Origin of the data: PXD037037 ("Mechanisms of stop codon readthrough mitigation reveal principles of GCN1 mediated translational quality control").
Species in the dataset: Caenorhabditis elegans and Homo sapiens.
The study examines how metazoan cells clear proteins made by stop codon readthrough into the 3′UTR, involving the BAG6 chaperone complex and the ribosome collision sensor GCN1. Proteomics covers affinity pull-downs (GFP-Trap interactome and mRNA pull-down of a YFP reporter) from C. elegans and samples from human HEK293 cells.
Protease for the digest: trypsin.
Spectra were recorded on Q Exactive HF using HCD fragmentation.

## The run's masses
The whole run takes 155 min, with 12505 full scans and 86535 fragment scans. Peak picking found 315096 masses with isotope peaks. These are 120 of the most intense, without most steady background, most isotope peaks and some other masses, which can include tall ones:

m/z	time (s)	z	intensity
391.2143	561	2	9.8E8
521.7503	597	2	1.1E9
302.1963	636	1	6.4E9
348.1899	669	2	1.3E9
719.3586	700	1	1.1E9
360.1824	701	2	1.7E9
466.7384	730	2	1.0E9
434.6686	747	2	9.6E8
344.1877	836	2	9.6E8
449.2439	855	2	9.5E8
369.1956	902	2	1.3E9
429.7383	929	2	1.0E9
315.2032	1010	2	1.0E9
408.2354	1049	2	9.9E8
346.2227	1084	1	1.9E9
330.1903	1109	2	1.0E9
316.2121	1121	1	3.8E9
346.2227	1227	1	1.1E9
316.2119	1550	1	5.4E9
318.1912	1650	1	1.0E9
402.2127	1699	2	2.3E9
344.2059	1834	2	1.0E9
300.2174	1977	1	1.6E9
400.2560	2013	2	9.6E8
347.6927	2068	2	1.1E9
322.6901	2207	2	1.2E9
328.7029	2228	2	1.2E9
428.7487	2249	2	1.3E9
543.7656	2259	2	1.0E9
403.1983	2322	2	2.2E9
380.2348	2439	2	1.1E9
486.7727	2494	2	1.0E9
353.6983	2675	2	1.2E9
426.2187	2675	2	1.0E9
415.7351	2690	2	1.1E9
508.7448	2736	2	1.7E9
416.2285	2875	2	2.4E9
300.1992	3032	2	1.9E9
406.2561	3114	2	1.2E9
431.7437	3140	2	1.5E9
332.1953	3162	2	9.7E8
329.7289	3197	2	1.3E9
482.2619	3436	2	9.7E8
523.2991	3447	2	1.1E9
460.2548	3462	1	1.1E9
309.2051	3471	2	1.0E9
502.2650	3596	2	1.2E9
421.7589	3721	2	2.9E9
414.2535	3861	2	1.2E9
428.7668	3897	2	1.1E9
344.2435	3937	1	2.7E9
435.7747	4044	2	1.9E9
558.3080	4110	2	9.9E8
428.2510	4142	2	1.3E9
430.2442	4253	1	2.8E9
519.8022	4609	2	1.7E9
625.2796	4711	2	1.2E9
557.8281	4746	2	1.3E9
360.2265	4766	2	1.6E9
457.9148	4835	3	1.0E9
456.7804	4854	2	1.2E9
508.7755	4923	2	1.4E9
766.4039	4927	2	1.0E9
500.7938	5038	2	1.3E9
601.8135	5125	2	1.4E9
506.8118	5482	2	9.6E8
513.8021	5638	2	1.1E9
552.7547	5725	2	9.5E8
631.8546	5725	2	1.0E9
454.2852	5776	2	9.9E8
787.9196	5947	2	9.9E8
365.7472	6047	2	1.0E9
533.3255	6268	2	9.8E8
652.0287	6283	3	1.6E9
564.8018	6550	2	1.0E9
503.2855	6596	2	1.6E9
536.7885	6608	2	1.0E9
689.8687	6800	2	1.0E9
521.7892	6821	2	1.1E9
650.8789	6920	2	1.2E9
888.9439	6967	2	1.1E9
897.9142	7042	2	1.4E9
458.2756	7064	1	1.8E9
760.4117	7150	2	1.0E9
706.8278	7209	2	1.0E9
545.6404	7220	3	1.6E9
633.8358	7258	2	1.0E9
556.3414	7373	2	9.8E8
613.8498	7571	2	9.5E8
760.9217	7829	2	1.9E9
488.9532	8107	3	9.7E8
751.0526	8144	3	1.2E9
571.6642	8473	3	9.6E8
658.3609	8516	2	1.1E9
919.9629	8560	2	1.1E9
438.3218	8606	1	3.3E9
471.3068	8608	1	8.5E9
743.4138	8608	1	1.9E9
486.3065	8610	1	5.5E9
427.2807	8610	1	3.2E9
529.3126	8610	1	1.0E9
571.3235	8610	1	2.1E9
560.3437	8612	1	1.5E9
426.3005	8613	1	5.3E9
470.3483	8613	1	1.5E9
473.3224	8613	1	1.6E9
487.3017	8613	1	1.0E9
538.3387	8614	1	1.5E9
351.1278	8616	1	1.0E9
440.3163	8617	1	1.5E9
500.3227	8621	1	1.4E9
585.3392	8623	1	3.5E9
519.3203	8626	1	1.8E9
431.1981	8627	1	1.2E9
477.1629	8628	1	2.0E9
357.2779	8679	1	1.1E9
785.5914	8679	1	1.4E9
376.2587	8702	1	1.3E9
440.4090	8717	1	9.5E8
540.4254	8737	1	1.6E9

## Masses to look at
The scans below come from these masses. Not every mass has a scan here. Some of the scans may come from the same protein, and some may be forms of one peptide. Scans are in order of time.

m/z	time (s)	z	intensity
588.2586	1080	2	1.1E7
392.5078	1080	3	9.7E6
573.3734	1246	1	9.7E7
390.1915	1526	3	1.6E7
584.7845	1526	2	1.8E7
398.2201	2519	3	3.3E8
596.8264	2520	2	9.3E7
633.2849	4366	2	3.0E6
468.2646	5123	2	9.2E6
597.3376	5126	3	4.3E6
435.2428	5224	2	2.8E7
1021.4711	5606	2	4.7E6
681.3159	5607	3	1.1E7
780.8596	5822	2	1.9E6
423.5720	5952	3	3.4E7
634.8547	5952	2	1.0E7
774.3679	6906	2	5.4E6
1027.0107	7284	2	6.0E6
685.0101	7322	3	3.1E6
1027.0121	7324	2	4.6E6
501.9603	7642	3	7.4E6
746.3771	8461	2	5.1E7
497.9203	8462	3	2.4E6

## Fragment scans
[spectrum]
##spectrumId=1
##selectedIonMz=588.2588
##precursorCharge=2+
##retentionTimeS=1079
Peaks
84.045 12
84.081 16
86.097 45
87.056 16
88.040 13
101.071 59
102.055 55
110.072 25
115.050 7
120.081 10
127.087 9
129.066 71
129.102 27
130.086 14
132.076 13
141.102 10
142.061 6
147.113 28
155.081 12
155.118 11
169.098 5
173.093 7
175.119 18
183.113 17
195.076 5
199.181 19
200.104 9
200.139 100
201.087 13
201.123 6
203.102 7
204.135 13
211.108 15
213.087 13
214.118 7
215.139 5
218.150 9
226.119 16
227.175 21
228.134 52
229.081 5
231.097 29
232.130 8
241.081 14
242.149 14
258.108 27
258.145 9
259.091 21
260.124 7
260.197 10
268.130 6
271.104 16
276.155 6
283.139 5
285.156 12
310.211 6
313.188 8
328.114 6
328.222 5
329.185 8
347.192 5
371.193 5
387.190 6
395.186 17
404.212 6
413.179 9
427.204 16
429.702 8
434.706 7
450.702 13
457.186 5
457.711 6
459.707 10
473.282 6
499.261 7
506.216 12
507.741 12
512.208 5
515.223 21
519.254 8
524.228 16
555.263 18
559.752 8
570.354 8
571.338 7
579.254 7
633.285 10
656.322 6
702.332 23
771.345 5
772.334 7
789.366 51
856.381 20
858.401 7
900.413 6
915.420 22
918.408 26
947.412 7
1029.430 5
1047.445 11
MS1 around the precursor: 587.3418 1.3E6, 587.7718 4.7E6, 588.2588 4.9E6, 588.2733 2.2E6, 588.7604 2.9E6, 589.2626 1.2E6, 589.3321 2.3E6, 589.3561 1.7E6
What it could be:
1. GAEESFQRHD: 99%
Protein: Phosphotransferase (hxk-2, Q9XU15)
Peak labels: immonium E-H2O = 84.05, immonium D = 88.04, a2 = 101.07, immonium E = 102.06, immonium H = 110.07, immonium F = 120.08, b2 = 129.07, b3 = 258.11, y2 = 271.10, y6²⁺ = 395.19, y3 = 427.20, y7-H2O²⁺ = 450.70, y7²⁺ = 459.71, y8-H2O²⁺ = 515.22, y8²⁺ = 524.23, y4 = 555.26, y9²⁺ = 559.75, precursor-H2O²⁺ = 579.25, y5 = 702.33, y6-NH3 = 772.33, y6 = 789.37, y7 = 918.41, y8-H2O = 1029.43, y8 = 1047.45

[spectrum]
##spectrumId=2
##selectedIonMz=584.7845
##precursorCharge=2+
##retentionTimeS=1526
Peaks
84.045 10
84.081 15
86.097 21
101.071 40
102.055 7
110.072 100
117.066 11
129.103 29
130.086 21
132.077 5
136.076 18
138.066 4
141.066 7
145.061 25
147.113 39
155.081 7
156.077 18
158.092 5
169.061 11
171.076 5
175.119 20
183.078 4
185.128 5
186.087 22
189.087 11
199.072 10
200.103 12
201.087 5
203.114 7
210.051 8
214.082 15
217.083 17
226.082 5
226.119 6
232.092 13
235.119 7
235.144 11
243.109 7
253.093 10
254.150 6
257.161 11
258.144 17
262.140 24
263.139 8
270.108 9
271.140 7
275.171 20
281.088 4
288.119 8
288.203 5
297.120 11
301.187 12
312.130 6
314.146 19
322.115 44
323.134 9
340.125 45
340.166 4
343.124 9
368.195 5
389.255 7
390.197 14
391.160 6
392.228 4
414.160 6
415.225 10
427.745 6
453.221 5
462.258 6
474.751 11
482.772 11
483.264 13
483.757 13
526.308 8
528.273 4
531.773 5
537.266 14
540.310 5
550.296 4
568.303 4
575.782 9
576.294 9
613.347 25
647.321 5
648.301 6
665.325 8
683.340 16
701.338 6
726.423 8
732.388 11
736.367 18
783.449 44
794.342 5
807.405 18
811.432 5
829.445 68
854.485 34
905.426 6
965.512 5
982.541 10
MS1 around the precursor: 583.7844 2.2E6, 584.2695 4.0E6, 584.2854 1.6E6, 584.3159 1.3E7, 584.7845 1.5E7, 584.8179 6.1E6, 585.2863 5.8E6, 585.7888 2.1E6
What it could be:
1. SDHPGVNSLDK: 99%
Protein: Phosphotransferase (hxk-2, Q9XU15)
Peak labels: immonium K-NH3 = 84.08, immonium L/I = 86.10, immonium H = 110.07, y1-H2O = 129.10, y1-NH3 = 130.09, y1 = 147.11, internal PGV = 254.15, y2 = 262.14, internal GVN = 271.14, a3 = 312.13, b3-H2O = 322.12, b3 = 340.13, internal PGVN = 368.20, y8²⁺ = 415.23, y4 = 462.26, y9-H2O²⁺ = 474.75, y9²⁺ = 483.76, precursor-H2O²⁺ = 575.78, y5 = 576.29, y7 = 732.39, b8 = 794.34, y8-H2O = 811.43, y8 = 829.45
Looks chimeric with: ANQAGLSHTIR [z=2] - y1 = 175.12, b2 = 186.09, y2 = 288.20, b3 = 314.15, y4 = 526.31, y6 = 726.42, y7 = 783.45, y8 = 854.49, y9 = 982.54

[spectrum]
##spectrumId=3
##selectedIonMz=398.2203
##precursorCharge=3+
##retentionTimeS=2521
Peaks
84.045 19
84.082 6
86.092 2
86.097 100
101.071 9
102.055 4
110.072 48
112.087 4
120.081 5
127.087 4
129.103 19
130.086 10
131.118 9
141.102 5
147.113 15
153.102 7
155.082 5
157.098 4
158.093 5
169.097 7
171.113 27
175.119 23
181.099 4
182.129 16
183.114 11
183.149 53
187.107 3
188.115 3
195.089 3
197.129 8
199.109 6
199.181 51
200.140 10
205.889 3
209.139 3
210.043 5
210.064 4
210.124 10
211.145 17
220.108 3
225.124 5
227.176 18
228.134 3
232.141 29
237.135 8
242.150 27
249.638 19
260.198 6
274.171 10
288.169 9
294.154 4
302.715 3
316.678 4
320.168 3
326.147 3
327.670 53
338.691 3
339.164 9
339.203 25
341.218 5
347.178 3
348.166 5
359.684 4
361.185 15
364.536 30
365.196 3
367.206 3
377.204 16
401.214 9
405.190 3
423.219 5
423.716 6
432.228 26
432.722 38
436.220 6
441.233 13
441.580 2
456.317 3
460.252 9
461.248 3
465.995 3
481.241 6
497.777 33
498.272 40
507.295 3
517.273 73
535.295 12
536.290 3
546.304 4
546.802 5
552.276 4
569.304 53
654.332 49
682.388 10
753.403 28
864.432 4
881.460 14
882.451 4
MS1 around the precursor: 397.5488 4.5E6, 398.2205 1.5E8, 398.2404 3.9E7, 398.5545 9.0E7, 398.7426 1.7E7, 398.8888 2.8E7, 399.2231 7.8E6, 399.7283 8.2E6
What it could be:
1. TPIQVHGVEGR: 99%
Protein: Oligomycin sensitivity conferral protein (atp-3, Q7JNG1)
Peak labels: immonium E-H2O = 84.05, immonium L/I = 86.10, immonium Q = 101.07, immonium E = 102.06, immonium H = 110.07, immonium R-NH3 = 112.09, internal GV-CO = 129.10, internal GV = 157.10, y1-NH3 = 158.09, a2 = 171.11, y1 = 175.12, b2-H2O = 181.10, internal PI-CO = 183.15, internal HG = 195.09, b2 = 199.11, internal QV-CO = 200.14, internal VH-CO = 209.14, internal PI = 211.15, internal QV = 228.13, y2 = 232.14, internal VH = 237.14, internal IQ = 242.15, internal VHG = 294.15, y6²⁺ = 327.67, b6²⁺ = 338.69, internal PIQ = 339.20, internal IQV = 341.22, y3 = 361.19, y10³⁺ = 364.54, internal QVH = 365.20, b7²⁺ = 367.21, y7²⁺ = 377.20, y8-H2O²⁺ = 432.23, y8-NH3²⁺ = 432.72, y8²⁺ = 441.23, y4 = 460.25, y9²⁺ = 497.78, y5 = 517.27, y10²⁺ = 546.30, y10²⁺ M+1 = 546.80, y6 = 654.33, y7 = 753.40, y8-NH3 = 864.43, y8 = 881.46

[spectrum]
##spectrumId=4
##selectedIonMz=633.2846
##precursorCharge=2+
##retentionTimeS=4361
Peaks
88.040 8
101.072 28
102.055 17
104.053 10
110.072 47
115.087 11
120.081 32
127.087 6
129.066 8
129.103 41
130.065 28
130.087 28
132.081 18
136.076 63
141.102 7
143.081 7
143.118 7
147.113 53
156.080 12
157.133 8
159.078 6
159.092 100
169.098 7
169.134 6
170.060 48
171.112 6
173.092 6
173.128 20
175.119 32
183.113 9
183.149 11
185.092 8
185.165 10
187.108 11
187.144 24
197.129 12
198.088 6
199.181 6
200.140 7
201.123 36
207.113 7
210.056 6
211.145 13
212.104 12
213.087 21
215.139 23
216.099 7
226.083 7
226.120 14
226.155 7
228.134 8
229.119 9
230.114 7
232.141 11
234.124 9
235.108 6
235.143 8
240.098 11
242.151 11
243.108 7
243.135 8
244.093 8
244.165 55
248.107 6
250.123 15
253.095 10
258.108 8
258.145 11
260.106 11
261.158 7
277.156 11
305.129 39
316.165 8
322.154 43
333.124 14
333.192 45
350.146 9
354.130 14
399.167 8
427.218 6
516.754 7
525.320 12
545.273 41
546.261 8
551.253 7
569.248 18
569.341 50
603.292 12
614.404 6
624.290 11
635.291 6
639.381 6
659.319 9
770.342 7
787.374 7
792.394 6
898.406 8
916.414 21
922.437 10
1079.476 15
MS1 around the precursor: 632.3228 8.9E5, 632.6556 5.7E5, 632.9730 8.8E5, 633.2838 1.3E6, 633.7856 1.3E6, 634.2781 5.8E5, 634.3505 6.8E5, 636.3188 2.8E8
What it could be:
1. WYEQNPDWK: 99%
Protein: Uncharacterized protein F42A8.1 (F42A8.1, Q09321)
Peak labels: immonium D = 88.04, immonium Q = 101.07, immonium E = 102.06, y1-H2O = 129.10, y1-NH3 = 130.09, immonium Y = 136.08, y1 = 147.11, immonium W = 159.09, y2-NH3 = 316.17, a2 = 322.15, y2 = 333.19, b2 = 350.15, internal PDW = 399.17, y4 = 545.27, y5 = 659.32, y6-NH3 = 770.34, y6 = 787.37, y7-H2O = 898.41, y7 = 916.41, y8 = 1079.48

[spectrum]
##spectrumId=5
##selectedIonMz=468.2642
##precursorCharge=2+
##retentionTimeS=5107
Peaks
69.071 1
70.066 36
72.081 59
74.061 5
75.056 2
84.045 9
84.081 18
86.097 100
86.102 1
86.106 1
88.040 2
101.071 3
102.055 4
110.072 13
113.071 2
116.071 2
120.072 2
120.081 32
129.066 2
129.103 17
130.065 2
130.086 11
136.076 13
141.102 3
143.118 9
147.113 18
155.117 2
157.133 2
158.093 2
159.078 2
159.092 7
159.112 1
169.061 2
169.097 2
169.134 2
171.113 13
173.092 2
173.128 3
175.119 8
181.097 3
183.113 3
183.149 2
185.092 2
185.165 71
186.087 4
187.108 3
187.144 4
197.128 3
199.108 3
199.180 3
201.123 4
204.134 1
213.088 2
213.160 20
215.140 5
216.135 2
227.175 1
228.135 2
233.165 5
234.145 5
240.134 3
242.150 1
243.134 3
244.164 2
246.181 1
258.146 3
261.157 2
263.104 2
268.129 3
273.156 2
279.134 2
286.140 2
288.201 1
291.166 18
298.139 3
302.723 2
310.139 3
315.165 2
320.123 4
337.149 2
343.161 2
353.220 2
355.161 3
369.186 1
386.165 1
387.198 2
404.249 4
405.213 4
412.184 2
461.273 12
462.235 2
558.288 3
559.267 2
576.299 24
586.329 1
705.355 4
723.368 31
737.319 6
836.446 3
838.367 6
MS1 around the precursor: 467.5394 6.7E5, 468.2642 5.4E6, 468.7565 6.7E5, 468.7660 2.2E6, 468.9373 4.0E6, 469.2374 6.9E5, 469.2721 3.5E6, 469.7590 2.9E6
What it could be:
1. VLFN[Deamidated]GIGSK: 99%
Protein: Phosphotransferase (hxk-2, Q9XU15)
Peak labels: immonium V = 72.08, immonium K-NH3 = 84.08, immonium L/I = 86.10, immonium F = 120.08, y1-H2O = 129.10, y1-NH3 = 130.09, internal GI-CO = 143.12, y1 = 147.11, internal GI = 171.11, a2 = 185.17, b2 = 213.16, y2-H2O = 216.14, internal GIG = 228.14, y2 = 234.15, internal IGS-H2O = 240.13, internal IGS = 258.15, internal FN[Deamidated] = 263.10, y3-H2O = 273.16, internal N[Deamidated]GI = 286.14, y3 = 291.17, internal GIGS = 315.17, internal FN[Deamidated]G = 320.12, internal N[Deamidated]GIG = 343.16, y4 = 404.25, y5 = 461.27, y6-H2O = 558.29, y6-NH3 = 559.27, y6 = 576.30, y7-H2O = 705.36, y7 = 723.37, y8 = 836.45

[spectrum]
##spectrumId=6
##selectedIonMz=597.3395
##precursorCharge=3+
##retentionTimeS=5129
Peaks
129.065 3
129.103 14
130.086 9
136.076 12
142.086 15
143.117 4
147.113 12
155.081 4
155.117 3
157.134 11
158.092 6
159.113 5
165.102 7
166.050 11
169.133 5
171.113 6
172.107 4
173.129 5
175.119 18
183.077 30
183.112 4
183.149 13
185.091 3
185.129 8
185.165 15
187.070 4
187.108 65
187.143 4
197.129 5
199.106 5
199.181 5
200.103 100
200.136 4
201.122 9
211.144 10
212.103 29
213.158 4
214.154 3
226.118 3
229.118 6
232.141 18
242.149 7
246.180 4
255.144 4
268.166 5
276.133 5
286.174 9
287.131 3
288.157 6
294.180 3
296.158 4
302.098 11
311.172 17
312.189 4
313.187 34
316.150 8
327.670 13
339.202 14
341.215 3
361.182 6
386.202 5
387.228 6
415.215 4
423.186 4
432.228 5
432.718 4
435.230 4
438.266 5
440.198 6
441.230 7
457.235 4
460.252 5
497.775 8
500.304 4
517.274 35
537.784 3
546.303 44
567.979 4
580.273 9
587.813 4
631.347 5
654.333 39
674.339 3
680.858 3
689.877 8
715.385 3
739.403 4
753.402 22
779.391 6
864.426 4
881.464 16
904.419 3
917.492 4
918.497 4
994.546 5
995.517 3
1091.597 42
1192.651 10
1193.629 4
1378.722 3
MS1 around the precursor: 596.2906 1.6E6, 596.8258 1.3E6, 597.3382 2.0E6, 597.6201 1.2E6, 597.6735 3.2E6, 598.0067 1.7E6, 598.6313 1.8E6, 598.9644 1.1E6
Against scan 3, this peptide measures about 597.36 Da heavier. Recurring here: that scan's y5, y6, y6²⁺, y7, y8, y8²⁺, y9²⁺ and y10²⁺.
What it could be:
1. AQLVK[Carboxymethyl]TPIQVHGVEGR: 75%
Protein: Oligomycin sensitivity conferral protein (atp-3, Q7JNG1), if the peptide is right
Peak labels: y1-NH3 = 158.09, internal TP-CO = 171.11, a2 = 172.11, y1 = 175.12, b2-NH3 = 183.08, internal PI-CO = 183.15, internal LV-CO = 185.17, internal EG = 187.07, internal TP = 199.11, b2 = 200.10, internal VE-CO = 201.12, internal PI = 211.14, internal LV = 213.16, internal QL-CO = 214.15, internal VE = 229.12, y2 = 232.14, internal QL = 242.15, internal VK[Carboxymethyl] = 286.17, internal K[Carboxymethyl]T = 288.16, b3-NH3 = 296.16, b3 = 313.19, y6²⁺ = 327.67, internal PIQ = 339.20, y3 = 361.18, y8-H2O²⁺ = 432.23, y8-NH3²⁺ = 432.72, y8²⁺ = 441.23, y4 = 460.25, y9²⁺ = 497.78, y5 = 517.27, y10-NH3²⁺ = 537.78, y10²⁺ = 546.30, y6 = 654.33, y12²⁺ = 689.88, y13²⁺ = 739.40, y7 = 753.40, y8-NH3 = 864.43, y8 = 881.46, y9 = 994.55, y10 = 1091.60, y11 = 1192.65

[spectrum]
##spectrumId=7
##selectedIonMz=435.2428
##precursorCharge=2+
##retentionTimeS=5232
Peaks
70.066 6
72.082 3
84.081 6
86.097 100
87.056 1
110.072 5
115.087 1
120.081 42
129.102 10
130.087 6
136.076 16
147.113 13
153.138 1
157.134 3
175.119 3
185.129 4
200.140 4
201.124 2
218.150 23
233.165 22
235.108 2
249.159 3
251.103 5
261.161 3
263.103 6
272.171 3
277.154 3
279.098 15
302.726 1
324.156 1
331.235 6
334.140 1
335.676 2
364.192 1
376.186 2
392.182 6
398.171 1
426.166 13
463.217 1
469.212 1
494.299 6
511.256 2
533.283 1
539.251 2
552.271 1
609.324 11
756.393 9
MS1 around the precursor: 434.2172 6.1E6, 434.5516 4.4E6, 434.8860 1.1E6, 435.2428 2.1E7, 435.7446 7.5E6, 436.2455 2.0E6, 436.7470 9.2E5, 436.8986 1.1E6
What it could be:
1. LFDYIAK: 99%
Protein: Phosphotransferase (hxk-2, Q9XU15)
Peak labels: immonium K-NH3 = 84.08, immonium L/I = 86.10, immonium F = 120.08, y1-H2O = 129.10, y1-NH3 = 130.09, immonium Y = 136.08, y1 = 147.11, internal IA-CO = 157.13, internal IA = 185.13, y2-H2O = 200.14, y2-NH3 = 201.12, y2 = 218.15, a2 = 233.17, internal FD-CO = 235.11, internal YI-CO = 249.16, internal DY-CO = 251.10, b2 = 261.16, internal FD = 263.10, internal YI = 277.15, internal DY = 279.10, y3 = 331.24, b3 = 376.19, internal DYI = 392.18, internal FDY = 426.17, internal DYIA = 463.22, y4 = 494.30, a4 = 511.26, b4 = 539.25, y5 = 609.32, y6 = 756.39

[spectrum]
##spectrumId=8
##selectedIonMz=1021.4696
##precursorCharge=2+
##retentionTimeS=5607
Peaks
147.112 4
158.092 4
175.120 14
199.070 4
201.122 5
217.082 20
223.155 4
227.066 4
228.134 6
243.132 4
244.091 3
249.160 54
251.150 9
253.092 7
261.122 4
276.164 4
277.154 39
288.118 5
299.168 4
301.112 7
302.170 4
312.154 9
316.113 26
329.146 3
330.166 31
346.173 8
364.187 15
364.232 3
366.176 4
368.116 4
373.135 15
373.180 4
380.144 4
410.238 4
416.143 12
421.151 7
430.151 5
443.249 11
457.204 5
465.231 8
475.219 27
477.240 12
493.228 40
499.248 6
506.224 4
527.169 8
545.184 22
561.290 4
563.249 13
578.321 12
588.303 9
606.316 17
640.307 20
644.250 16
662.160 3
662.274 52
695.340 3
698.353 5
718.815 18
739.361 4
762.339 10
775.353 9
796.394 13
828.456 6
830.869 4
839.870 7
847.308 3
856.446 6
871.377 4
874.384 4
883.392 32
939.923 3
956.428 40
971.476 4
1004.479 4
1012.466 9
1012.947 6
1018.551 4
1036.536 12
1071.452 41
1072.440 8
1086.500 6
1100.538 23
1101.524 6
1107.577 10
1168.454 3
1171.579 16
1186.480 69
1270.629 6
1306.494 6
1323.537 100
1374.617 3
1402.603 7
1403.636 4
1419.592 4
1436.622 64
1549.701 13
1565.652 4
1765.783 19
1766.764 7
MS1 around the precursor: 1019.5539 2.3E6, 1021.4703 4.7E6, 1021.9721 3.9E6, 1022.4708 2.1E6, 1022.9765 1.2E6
What it could be:
1. YISEILHDDC[Carbamidomethyl]GVYSNTR: 99%
Protein: Phosphotransferase (hxk-2, Q9XU15)
Peak labels: y1-NH3 = 158.09, y1 = 175.12, internal SE-H2O = 199.07, internal IS = 201.12, internal SE = 217.08, internal LH-CO = 223.16, internal EI = 243.13, a2 = 249.16, internal LH = 251.15, internal HD = 253.09, y2 = 276.16, b2 = 277.15, internal ISE-H2O = 312.15, internal ISE = 330.17, b3-H2O = 346.17, b3 = 364.19, internal ILH = 364.23, internal LHD = 366.18, internal HDD = 368.12, y3-NH3 = 373.18, internal ISEI = 443.25, a4 = 465.23, b4-H2O = 475.22, y4 = 477.24, b4 = 493.23, a5 = 578.32, b5-H2O = 588.30, b5 = 606.32, y5 = 640.31, y11²⁺ = 662.27, y12²⁺ = 718.82, y6 = 739.36, y13²⁺ = 775.35, y7 = 796.39, a7 = 828.46, y14-H2O²⁺ = 830.87, y14²⁺ = 839.87, b7 = 856.45, y15-H2O²⁺ = 874.38, y15²⁺ = 883.39, y16²⁺ = 939.92, y8 = 956.43, b8 = 971.48, precursor-H2O²⁺ = 1012.47, precursor-NH3²⁺ = 1012.95, y9 = 1071.45, b9 = 1086.50, y10-H2O = 1168.45, y10 = 1186.48, y11-NH3 = 1306.49, y11 = 1323.54, b12 = 1402.60, y12-NH3 = 1419.59, y12 = 1436.62, y13 = 1549.70, y15 = 1765.78, b15 = 1766.76

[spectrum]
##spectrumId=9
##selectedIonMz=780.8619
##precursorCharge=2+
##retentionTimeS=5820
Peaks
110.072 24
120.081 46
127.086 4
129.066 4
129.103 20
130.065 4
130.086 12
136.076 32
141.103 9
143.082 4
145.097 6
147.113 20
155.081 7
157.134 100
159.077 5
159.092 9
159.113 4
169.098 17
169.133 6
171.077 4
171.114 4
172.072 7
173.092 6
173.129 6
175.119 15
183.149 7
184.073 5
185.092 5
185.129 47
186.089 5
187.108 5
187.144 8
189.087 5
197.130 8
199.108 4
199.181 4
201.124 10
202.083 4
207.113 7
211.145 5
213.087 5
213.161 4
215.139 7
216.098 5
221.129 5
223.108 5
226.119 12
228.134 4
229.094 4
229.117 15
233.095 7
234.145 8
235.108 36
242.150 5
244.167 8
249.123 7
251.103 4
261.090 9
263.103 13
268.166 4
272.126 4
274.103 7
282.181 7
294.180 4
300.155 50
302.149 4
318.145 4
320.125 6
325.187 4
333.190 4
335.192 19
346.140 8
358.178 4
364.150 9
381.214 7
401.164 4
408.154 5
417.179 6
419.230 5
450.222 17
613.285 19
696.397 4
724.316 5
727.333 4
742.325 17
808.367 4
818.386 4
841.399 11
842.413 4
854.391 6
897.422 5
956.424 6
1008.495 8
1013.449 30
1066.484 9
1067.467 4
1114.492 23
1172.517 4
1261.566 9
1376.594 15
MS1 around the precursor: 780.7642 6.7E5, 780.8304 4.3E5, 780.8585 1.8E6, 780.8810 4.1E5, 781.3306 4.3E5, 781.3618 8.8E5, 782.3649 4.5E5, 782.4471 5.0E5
What it could be:
1. AIDFTGDVEYDTSK: 99%
Protein: GDP-L-fucose synthase (ger-1, G5EER4)
Peak labels: immonium F = 120.08, y1-H2O = 129.10, y1-NH3 = 130.09, immonium Y = 136.08, y1 = 147.11, a2 = 157.13, internal TG = 159.08, internal TS-H2O = 171.08, b2 = 185.13, internal TS = 189.09, internal ID-CO = 201.12, internal FT-CO = 221.13, internal ID = 229.12, y2 = 234.15, internal DF-CO = 235.11, internal FT = 249.12, internal DF = 263.10, internal GDV = 272.13, internal TGD = 274.10, b3 = 300.16, y3 = 335.19, internal DFT-H2O = 346.14, internal DFT = 364.15, y4 = 450.22, y5 = 613.29, y6-H2O = 724.32, y6 = 742.33, y7 = 841.40, y8 = 956.42, y9 = 1013.45, y10 = 1114.49, y11 = 1261.57, y12 = 1376.59

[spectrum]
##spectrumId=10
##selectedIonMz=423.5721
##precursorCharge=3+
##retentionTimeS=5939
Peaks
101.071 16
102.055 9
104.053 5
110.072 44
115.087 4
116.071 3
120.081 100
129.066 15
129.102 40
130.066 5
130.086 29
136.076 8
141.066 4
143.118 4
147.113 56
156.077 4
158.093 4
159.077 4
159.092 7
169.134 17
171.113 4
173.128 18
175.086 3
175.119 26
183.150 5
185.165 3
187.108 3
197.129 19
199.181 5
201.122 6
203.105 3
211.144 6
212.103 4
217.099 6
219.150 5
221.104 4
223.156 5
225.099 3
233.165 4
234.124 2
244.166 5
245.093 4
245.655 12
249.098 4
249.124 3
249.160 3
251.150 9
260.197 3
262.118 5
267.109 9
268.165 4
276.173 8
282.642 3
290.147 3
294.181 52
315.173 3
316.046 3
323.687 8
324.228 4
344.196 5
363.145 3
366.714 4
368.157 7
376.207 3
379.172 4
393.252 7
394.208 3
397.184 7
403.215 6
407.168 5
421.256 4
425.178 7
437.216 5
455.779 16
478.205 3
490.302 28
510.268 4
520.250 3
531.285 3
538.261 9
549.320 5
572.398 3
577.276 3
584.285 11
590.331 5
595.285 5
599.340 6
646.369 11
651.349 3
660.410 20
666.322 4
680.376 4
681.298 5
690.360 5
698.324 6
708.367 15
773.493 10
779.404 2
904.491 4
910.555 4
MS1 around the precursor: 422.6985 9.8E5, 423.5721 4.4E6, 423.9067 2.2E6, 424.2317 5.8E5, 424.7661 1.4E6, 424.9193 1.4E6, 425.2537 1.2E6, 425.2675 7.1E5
What it could be:
1. AGTEHLGLPVFK: 99%
Protein: Succinate--CoA ligase [ADP/GDP-forming] subunit alpha, mitochondrial (sucl-1, P53596)
Peak labels: a2 = 101.07, immonium E = 102.06, immonium H = 110.07, immonium F = 120.08, b2 = 129.07, y1-H2O = 129.10, y1-NH3 = 130.09, internal GT-H2O = 141.07, internal LG-CO = 143.12, y1 = 147.11, internal GT = 159.08, internal LG = 171.11, internal LP-CO = 183.15, y3²⁺ = 197.13, internal LP = 211.14, b3-H2O = 212.10, internal HL-CO = 223.16, y4²⁺ = 245.66, internal EH-H2O = 249.10, internal HL = 251.15, internal EH = 267.11, internal GLP = 268.17, y2-H2O = 276.17, y2 = 294.18, internal PVF = 344.20, internal TEH = 368.16, y3 = 393.25, internal HLGL = 421.26, internal GTEH = 425.18, internal EHLG = 437.22, y8²⁺ = 455.78, b5-H2O = 478.21, y4 = 490.30, y11-H2O²⁺ = 590.33, y11²⁺ = 599.34, y6 = 660.41, b7 = 666.32, y7 = 773.49, b8 = 779.40, y8 = 910.56

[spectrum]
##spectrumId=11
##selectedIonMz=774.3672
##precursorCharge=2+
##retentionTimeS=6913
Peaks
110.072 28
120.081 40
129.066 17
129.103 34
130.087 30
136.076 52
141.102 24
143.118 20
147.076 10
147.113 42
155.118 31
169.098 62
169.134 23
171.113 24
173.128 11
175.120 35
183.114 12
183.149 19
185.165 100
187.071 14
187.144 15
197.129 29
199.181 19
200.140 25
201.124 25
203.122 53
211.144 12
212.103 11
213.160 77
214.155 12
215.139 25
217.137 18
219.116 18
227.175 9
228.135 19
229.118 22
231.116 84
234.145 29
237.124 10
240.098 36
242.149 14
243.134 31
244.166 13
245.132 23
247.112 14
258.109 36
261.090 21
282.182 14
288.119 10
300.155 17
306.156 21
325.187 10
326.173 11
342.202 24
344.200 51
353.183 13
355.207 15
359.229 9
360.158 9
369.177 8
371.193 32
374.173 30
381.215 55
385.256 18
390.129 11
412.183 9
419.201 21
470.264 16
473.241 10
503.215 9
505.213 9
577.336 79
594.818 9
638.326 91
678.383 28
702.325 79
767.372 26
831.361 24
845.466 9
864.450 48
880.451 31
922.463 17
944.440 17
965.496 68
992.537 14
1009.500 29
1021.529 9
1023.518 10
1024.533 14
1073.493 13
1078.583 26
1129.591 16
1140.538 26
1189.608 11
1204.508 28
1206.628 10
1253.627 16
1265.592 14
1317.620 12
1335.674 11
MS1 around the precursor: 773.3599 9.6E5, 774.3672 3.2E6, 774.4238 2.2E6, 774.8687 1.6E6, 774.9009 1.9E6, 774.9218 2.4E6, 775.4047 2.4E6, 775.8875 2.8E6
What it could be:
1. VMLMELEPGEPM[Oxidation]R: 99%
Protein: Phosphotransferase (hxk-2, Q9XU15)
Peak labels: y1 = 175.12, a2 = 203.12, b2 = 231.12, b3 = 344.20, y3-CH4SO = 355.21, y6-CH4SO = 638.33, y6 = 702.33, y7-CH4SO = 767.37, y7 = 831.36, y8-CH4SO = 880.45, y8 = 944.44, y9-CH4SO = 1009.50, y9 = 1073.49, y10-CH4SO = 1140.54, y11-CH4SO = 1253.63, y11 = 1317.62

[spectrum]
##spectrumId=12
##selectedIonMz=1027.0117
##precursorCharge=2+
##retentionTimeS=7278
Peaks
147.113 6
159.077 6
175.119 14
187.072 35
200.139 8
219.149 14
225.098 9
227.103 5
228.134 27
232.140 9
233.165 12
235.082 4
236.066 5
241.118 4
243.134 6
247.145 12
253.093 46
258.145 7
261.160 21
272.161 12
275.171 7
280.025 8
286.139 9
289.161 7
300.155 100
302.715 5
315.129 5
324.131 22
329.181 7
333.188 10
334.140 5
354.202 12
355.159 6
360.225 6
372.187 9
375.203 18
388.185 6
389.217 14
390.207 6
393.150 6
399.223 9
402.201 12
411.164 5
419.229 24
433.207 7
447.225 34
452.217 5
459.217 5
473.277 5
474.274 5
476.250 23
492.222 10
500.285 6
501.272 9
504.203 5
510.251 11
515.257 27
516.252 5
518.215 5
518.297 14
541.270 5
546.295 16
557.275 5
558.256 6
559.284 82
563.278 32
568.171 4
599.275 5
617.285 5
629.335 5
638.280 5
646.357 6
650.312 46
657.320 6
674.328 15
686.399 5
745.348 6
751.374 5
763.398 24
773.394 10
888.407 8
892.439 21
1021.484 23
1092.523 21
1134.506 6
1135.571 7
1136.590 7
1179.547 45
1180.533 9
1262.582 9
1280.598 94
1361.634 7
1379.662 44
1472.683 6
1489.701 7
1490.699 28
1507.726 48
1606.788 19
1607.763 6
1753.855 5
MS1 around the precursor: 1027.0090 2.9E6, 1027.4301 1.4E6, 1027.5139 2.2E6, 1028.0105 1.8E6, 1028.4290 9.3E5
What it could be:
1. GELFVQVTSAEELSSSNQK: 99%
Protein: Oligomycin sensitivity conferral protein (atp-3, Q7JNG1)
Peak labels: y1 = 147.11, a2 = 159.08, b2 = 187.07, internal VQ-CO = 200.14, internal FV-CO = 219.15, internal VQ = 228.13, internal LF-CO = 233.17, internal EL = 243.13, internal FV = 247.15, y2-NH3 = 258.15, internal LF = 261.16, a3 = 272.16, y2 = 275.17, b3 = 300.16, internal QVT = 329.18, y3-NH3 = 372.19, internal FVQ = 375.20, y3 = 389.22, a4 = 419.23, b4 = 447.23, y4-NH3 = 459.22, internal FVQV = 474.27, y4 = 476.25, a5 = 518.30, b5 = 546.30, y5 = 563.28, y6 = 650.31, b6-NH3 = 657.32, y7 = 763.40, y8 = 892.44, y9 = 1021.48, y10 = 1092.52, y11 = 1179.55, y12-H2O = 1262.58, y12 = 1280.60, y13 = 1379.66, y14-H2O = 1489.70, y14-NH3 = 1490.70, y14 = 1507.73, y15 = 1606.79, y16 = 1753.86

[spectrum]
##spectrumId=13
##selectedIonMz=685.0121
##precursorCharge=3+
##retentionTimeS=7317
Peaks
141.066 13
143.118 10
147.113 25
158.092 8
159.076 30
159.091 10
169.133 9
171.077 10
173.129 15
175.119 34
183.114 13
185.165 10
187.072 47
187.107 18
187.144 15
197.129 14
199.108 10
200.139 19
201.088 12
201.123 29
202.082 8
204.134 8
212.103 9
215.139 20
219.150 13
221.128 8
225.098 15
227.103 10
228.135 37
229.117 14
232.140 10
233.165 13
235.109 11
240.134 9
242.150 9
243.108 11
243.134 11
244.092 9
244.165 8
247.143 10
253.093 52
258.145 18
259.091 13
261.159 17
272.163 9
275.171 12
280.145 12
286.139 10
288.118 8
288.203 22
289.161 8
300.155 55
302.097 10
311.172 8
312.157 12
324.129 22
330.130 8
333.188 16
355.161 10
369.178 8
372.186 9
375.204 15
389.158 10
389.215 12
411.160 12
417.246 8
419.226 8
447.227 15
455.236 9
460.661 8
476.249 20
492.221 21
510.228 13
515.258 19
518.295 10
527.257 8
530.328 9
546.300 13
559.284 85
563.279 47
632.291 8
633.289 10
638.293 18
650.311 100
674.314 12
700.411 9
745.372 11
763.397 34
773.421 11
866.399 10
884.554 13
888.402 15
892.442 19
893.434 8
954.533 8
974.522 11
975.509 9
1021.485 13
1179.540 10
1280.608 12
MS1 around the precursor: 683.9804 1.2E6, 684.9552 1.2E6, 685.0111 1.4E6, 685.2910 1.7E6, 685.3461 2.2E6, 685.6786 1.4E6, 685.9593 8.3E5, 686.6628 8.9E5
The same neutral mass as scan 12, in a different charge state. Shared peaks include that scan's y4, y5, y6, y7, y8, y9, y11 and y12.
What it could be:
1. GELFVQVTSAEELSSSNQK: 99%
Protein: Oligomycin sensitivity conferral protein (atp-3, Q7JNG1)
Peak labels: y1 = 147.11, a2 = 159.08, b2 = 187.07, y2-NH3 = 258.15, a3 = 272.16, y2 = 275.17, internal SAE = 288.12, b3 = 300.16, internal AEE = 330.13, y3-NH3 = 372.19, internal FVQ = 375.20, y3 = 389.22, a4 = 419.23, b4 = 447.23, y4 = 476.25, a5 = 518.30, b5 = 546.30, y5 = 563.28, y6-H2O = 632.29, y6-NH3 = 633.29, y6 = 650.31, y7 = 763.40, b7 = 773.42, y8 = 892.44, y9 = 1021.49, y11 = 1179.54, y12 = 1280.61

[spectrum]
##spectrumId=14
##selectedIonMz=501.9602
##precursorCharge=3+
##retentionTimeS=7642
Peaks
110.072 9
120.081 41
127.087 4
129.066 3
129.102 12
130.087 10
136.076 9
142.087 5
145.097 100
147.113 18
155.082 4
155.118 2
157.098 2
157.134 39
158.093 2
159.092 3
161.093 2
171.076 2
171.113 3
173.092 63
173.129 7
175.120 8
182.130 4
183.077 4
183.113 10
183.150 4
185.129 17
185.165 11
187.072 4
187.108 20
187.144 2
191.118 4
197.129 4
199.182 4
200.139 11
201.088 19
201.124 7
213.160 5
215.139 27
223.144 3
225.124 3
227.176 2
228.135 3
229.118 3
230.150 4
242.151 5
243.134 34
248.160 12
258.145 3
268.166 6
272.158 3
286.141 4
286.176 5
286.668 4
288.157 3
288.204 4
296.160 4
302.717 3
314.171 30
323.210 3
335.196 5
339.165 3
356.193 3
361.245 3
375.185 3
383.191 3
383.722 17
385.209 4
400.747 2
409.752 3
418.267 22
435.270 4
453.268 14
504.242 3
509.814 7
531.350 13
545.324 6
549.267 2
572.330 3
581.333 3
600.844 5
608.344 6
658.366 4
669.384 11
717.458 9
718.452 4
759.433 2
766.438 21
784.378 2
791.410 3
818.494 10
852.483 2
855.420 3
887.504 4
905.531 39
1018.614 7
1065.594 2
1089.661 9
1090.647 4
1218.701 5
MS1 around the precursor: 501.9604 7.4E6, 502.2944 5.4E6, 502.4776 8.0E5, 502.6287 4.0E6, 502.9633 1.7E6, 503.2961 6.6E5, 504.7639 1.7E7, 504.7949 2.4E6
What it could be:
1. TAIEAISTK[Carboxymethyl]LGLTK: 75%
Protein: Oligomycin sensitivity conferral protein (atp-3, Q7JNG1), if the peptide is right
Peak labels: y1-H2O = 129.10, y1-NH3 = 130.09, a2 = 145.10, y1 = 147.11, b2-H2O = 155.08, internal AI-CO = 157.13, internal LG = 171.11, b2 = 173.09, internal EA-H2O = 183.08, internal AI = 185.13, internal LT-CO = 187.14, internal LT-H2O = 197.13, internal EA = 201.09, y4-NH3²⁺ = 201.12, internal LT = 215.14, internal IE-H2O = 225.12, y2-H2O = 230.15, internal IE = 243.13, y2 = 248.16, b3-H2O = 268.17, internal AIS = 272.16, b3 = 286.18, internal TK[Carboxymethyl] = 288.16, internal AIE-H2O = 296.16, internal AIE = 314.17, y3 = 361.25, internal STK[Carboxymethyl] = 375.19, internal AIEA = 385.21, y7-H2O²⁺ = 400.75, y7²⁺ = 409.75, y4 = 418.27, y8²⁺ = 453.27, y9²⁺ = 509.81, y5 = 531.35, y10²⁺ = 545.32, b6-H2O = 581.33, y11-H2O²⁺ = 600.84, y7 = 818.49, y8 = 905.53, y9 = 1018.61, y10 = 1089.66, y11 = 1218.70

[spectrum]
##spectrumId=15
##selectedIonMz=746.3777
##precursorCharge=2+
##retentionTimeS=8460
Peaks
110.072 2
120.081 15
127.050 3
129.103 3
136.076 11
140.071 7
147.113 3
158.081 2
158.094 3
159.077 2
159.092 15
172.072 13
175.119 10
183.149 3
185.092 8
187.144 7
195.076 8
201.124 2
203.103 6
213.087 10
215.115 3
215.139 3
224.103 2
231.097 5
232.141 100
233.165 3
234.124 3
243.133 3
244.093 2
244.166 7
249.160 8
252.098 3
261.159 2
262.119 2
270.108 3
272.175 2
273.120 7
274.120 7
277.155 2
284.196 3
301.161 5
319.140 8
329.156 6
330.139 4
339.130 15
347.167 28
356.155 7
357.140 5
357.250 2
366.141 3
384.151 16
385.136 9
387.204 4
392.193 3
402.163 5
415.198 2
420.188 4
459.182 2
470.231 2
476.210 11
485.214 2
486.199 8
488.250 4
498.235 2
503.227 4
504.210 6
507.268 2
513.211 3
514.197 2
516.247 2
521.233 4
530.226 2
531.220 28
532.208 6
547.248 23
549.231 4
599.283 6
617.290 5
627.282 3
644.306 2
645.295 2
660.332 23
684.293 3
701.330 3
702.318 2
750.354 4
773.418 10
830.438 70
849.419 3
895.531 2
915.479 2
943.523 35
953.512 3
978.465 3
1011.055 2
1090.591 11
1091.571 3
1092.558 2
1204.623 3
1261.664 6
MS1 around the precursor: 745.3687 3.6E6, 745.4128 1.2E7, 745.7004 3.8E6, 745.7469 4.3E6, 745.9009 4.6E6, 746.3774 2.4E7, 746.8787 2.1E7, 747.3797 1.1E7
What it could be:
1. ETGNFLGLLAEN[Deamidated]GR: 99%
Protein: Oligomycin sensitivity conferral protein (atp-3, Q7JNG1)
Peak labels: immonium F = 120.08, y1-NH3 = 158.09, internal TG = 159.08, internal GN = 172.07, y1 = 175.12, a2 = 203.10, b2-H2O = 213.09, y2-NH3 = 215.12, b2 = 231.10, y2 = 232.14, internal FL-CO = 233.17, internal NF-CO = 234.12, internal FL = 261.16, internal NF = 262.12, b3-H2O = 270.11, internal TGN = 273.12, internal LGL = 284.20, internal GNF = 319.14, y3-H2O = 329.16, y3-NH3 = 330.14, y3 = 347.17, b4-H2O = 384.15, b4-NH3 = 385.14, b4 = 402.16, internal TGNF = 420.19, y4-NH3 = 459.18, y4 = 476.21, a5 = 521.23, y5-NH3 = 530.23, b5-H2O = 531.22, b5-NH3 = 532.21, y5 = 547.25, b5 = 549.23, b6-H2O = 644.31, b6-NH3 = 645.30, y6 = 660.33, b7-H2O = 701.33, y7 = 773.42, y8 = 830.44, y9 = 943.52, y10 = 1090.59, y11 = 1204.62, y12 = 1261.66

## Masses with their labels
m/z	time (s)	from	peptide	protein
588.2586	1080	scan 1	GAEESFQRHD	hxk-2
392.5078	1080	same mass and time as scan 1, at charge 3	GAEESFQRHD	hxk-2
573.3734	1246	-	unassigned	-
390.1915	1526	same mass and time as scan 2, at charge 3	SDHPGVNSLDK	hxk-2
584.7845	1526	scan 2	SDHPGVNSLDK	hxk-2
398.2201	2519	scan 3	TPIQVHGVEGR	atp-3
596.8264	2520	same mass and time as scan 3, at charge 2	TPIQVHGVEGR	atp-3
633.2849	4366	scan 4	WYEQNPDWK	F42A8.1
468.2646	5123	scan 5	VLFN[Deamidated]GIGSK	hxk-2
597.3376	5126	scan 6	AQLVK[Carboxymethyl]TPIQVHGVEGR (uncertain)	atp-3, if the peptide is right
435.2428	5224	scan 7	LFDYIAK	hxk-2
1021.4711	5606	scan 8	YISEILHDDC[Carbamidomethyl]GVYSNTR	hxk-2
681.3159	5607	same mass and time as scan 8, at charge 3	YISEILHDDC[Carbamidomethyl]GVYSNTR	hxk-2
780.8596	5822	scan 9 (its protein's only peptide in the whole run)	AIDFTGDVEYDTSK	ger-1 (rests on one peptide)
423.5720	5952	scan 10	AGTEHLGLPVFK	sucl-1
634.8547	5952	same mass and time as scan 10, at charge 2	AGTEHLGLPVFK	sucl-1
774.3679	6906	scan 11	VMLMELEPGEPM[Oxidation]R	hxk-2
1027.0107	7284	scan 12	GELFVQVTSAEELSSSNQK	atp-3
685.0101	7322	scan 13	GELFVQVTSAEELSSSNQK	atp-3
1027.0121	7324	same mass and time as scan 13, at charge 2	GELFVQVTSAEELSSSNQK	atp-3
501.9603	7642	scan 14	TAIEAISTK[Carboxymethyl]LGLTK (uncertain)	atp-3, if the peptide is right
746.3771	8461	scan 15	ETGNFLGLLAEN[Deamidated]GR	atp-3
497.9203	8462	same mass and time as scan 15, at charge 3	ETGNFLGLLAEN[Deamidated]GR	atp-3

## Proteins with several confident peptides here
- Scans 1, 2, 5, 7, 8 and 11: 6 peptides of Phosphotransferase (hxk-2, Q9XU15). These scans cover residues 116-128, 148-154, 314-324, 347-355, 367-383 and 543-552 of its 552 residues.
- Scans 3, 12, 13 and 15: 3 peptides of Oligomycin sensitivity conferral protein (atp-3, Q7JNG1). These scans cover residues 44-54, 119-132 and 152-170 of its 228 residues. Scans 6 and 14 may belong here too.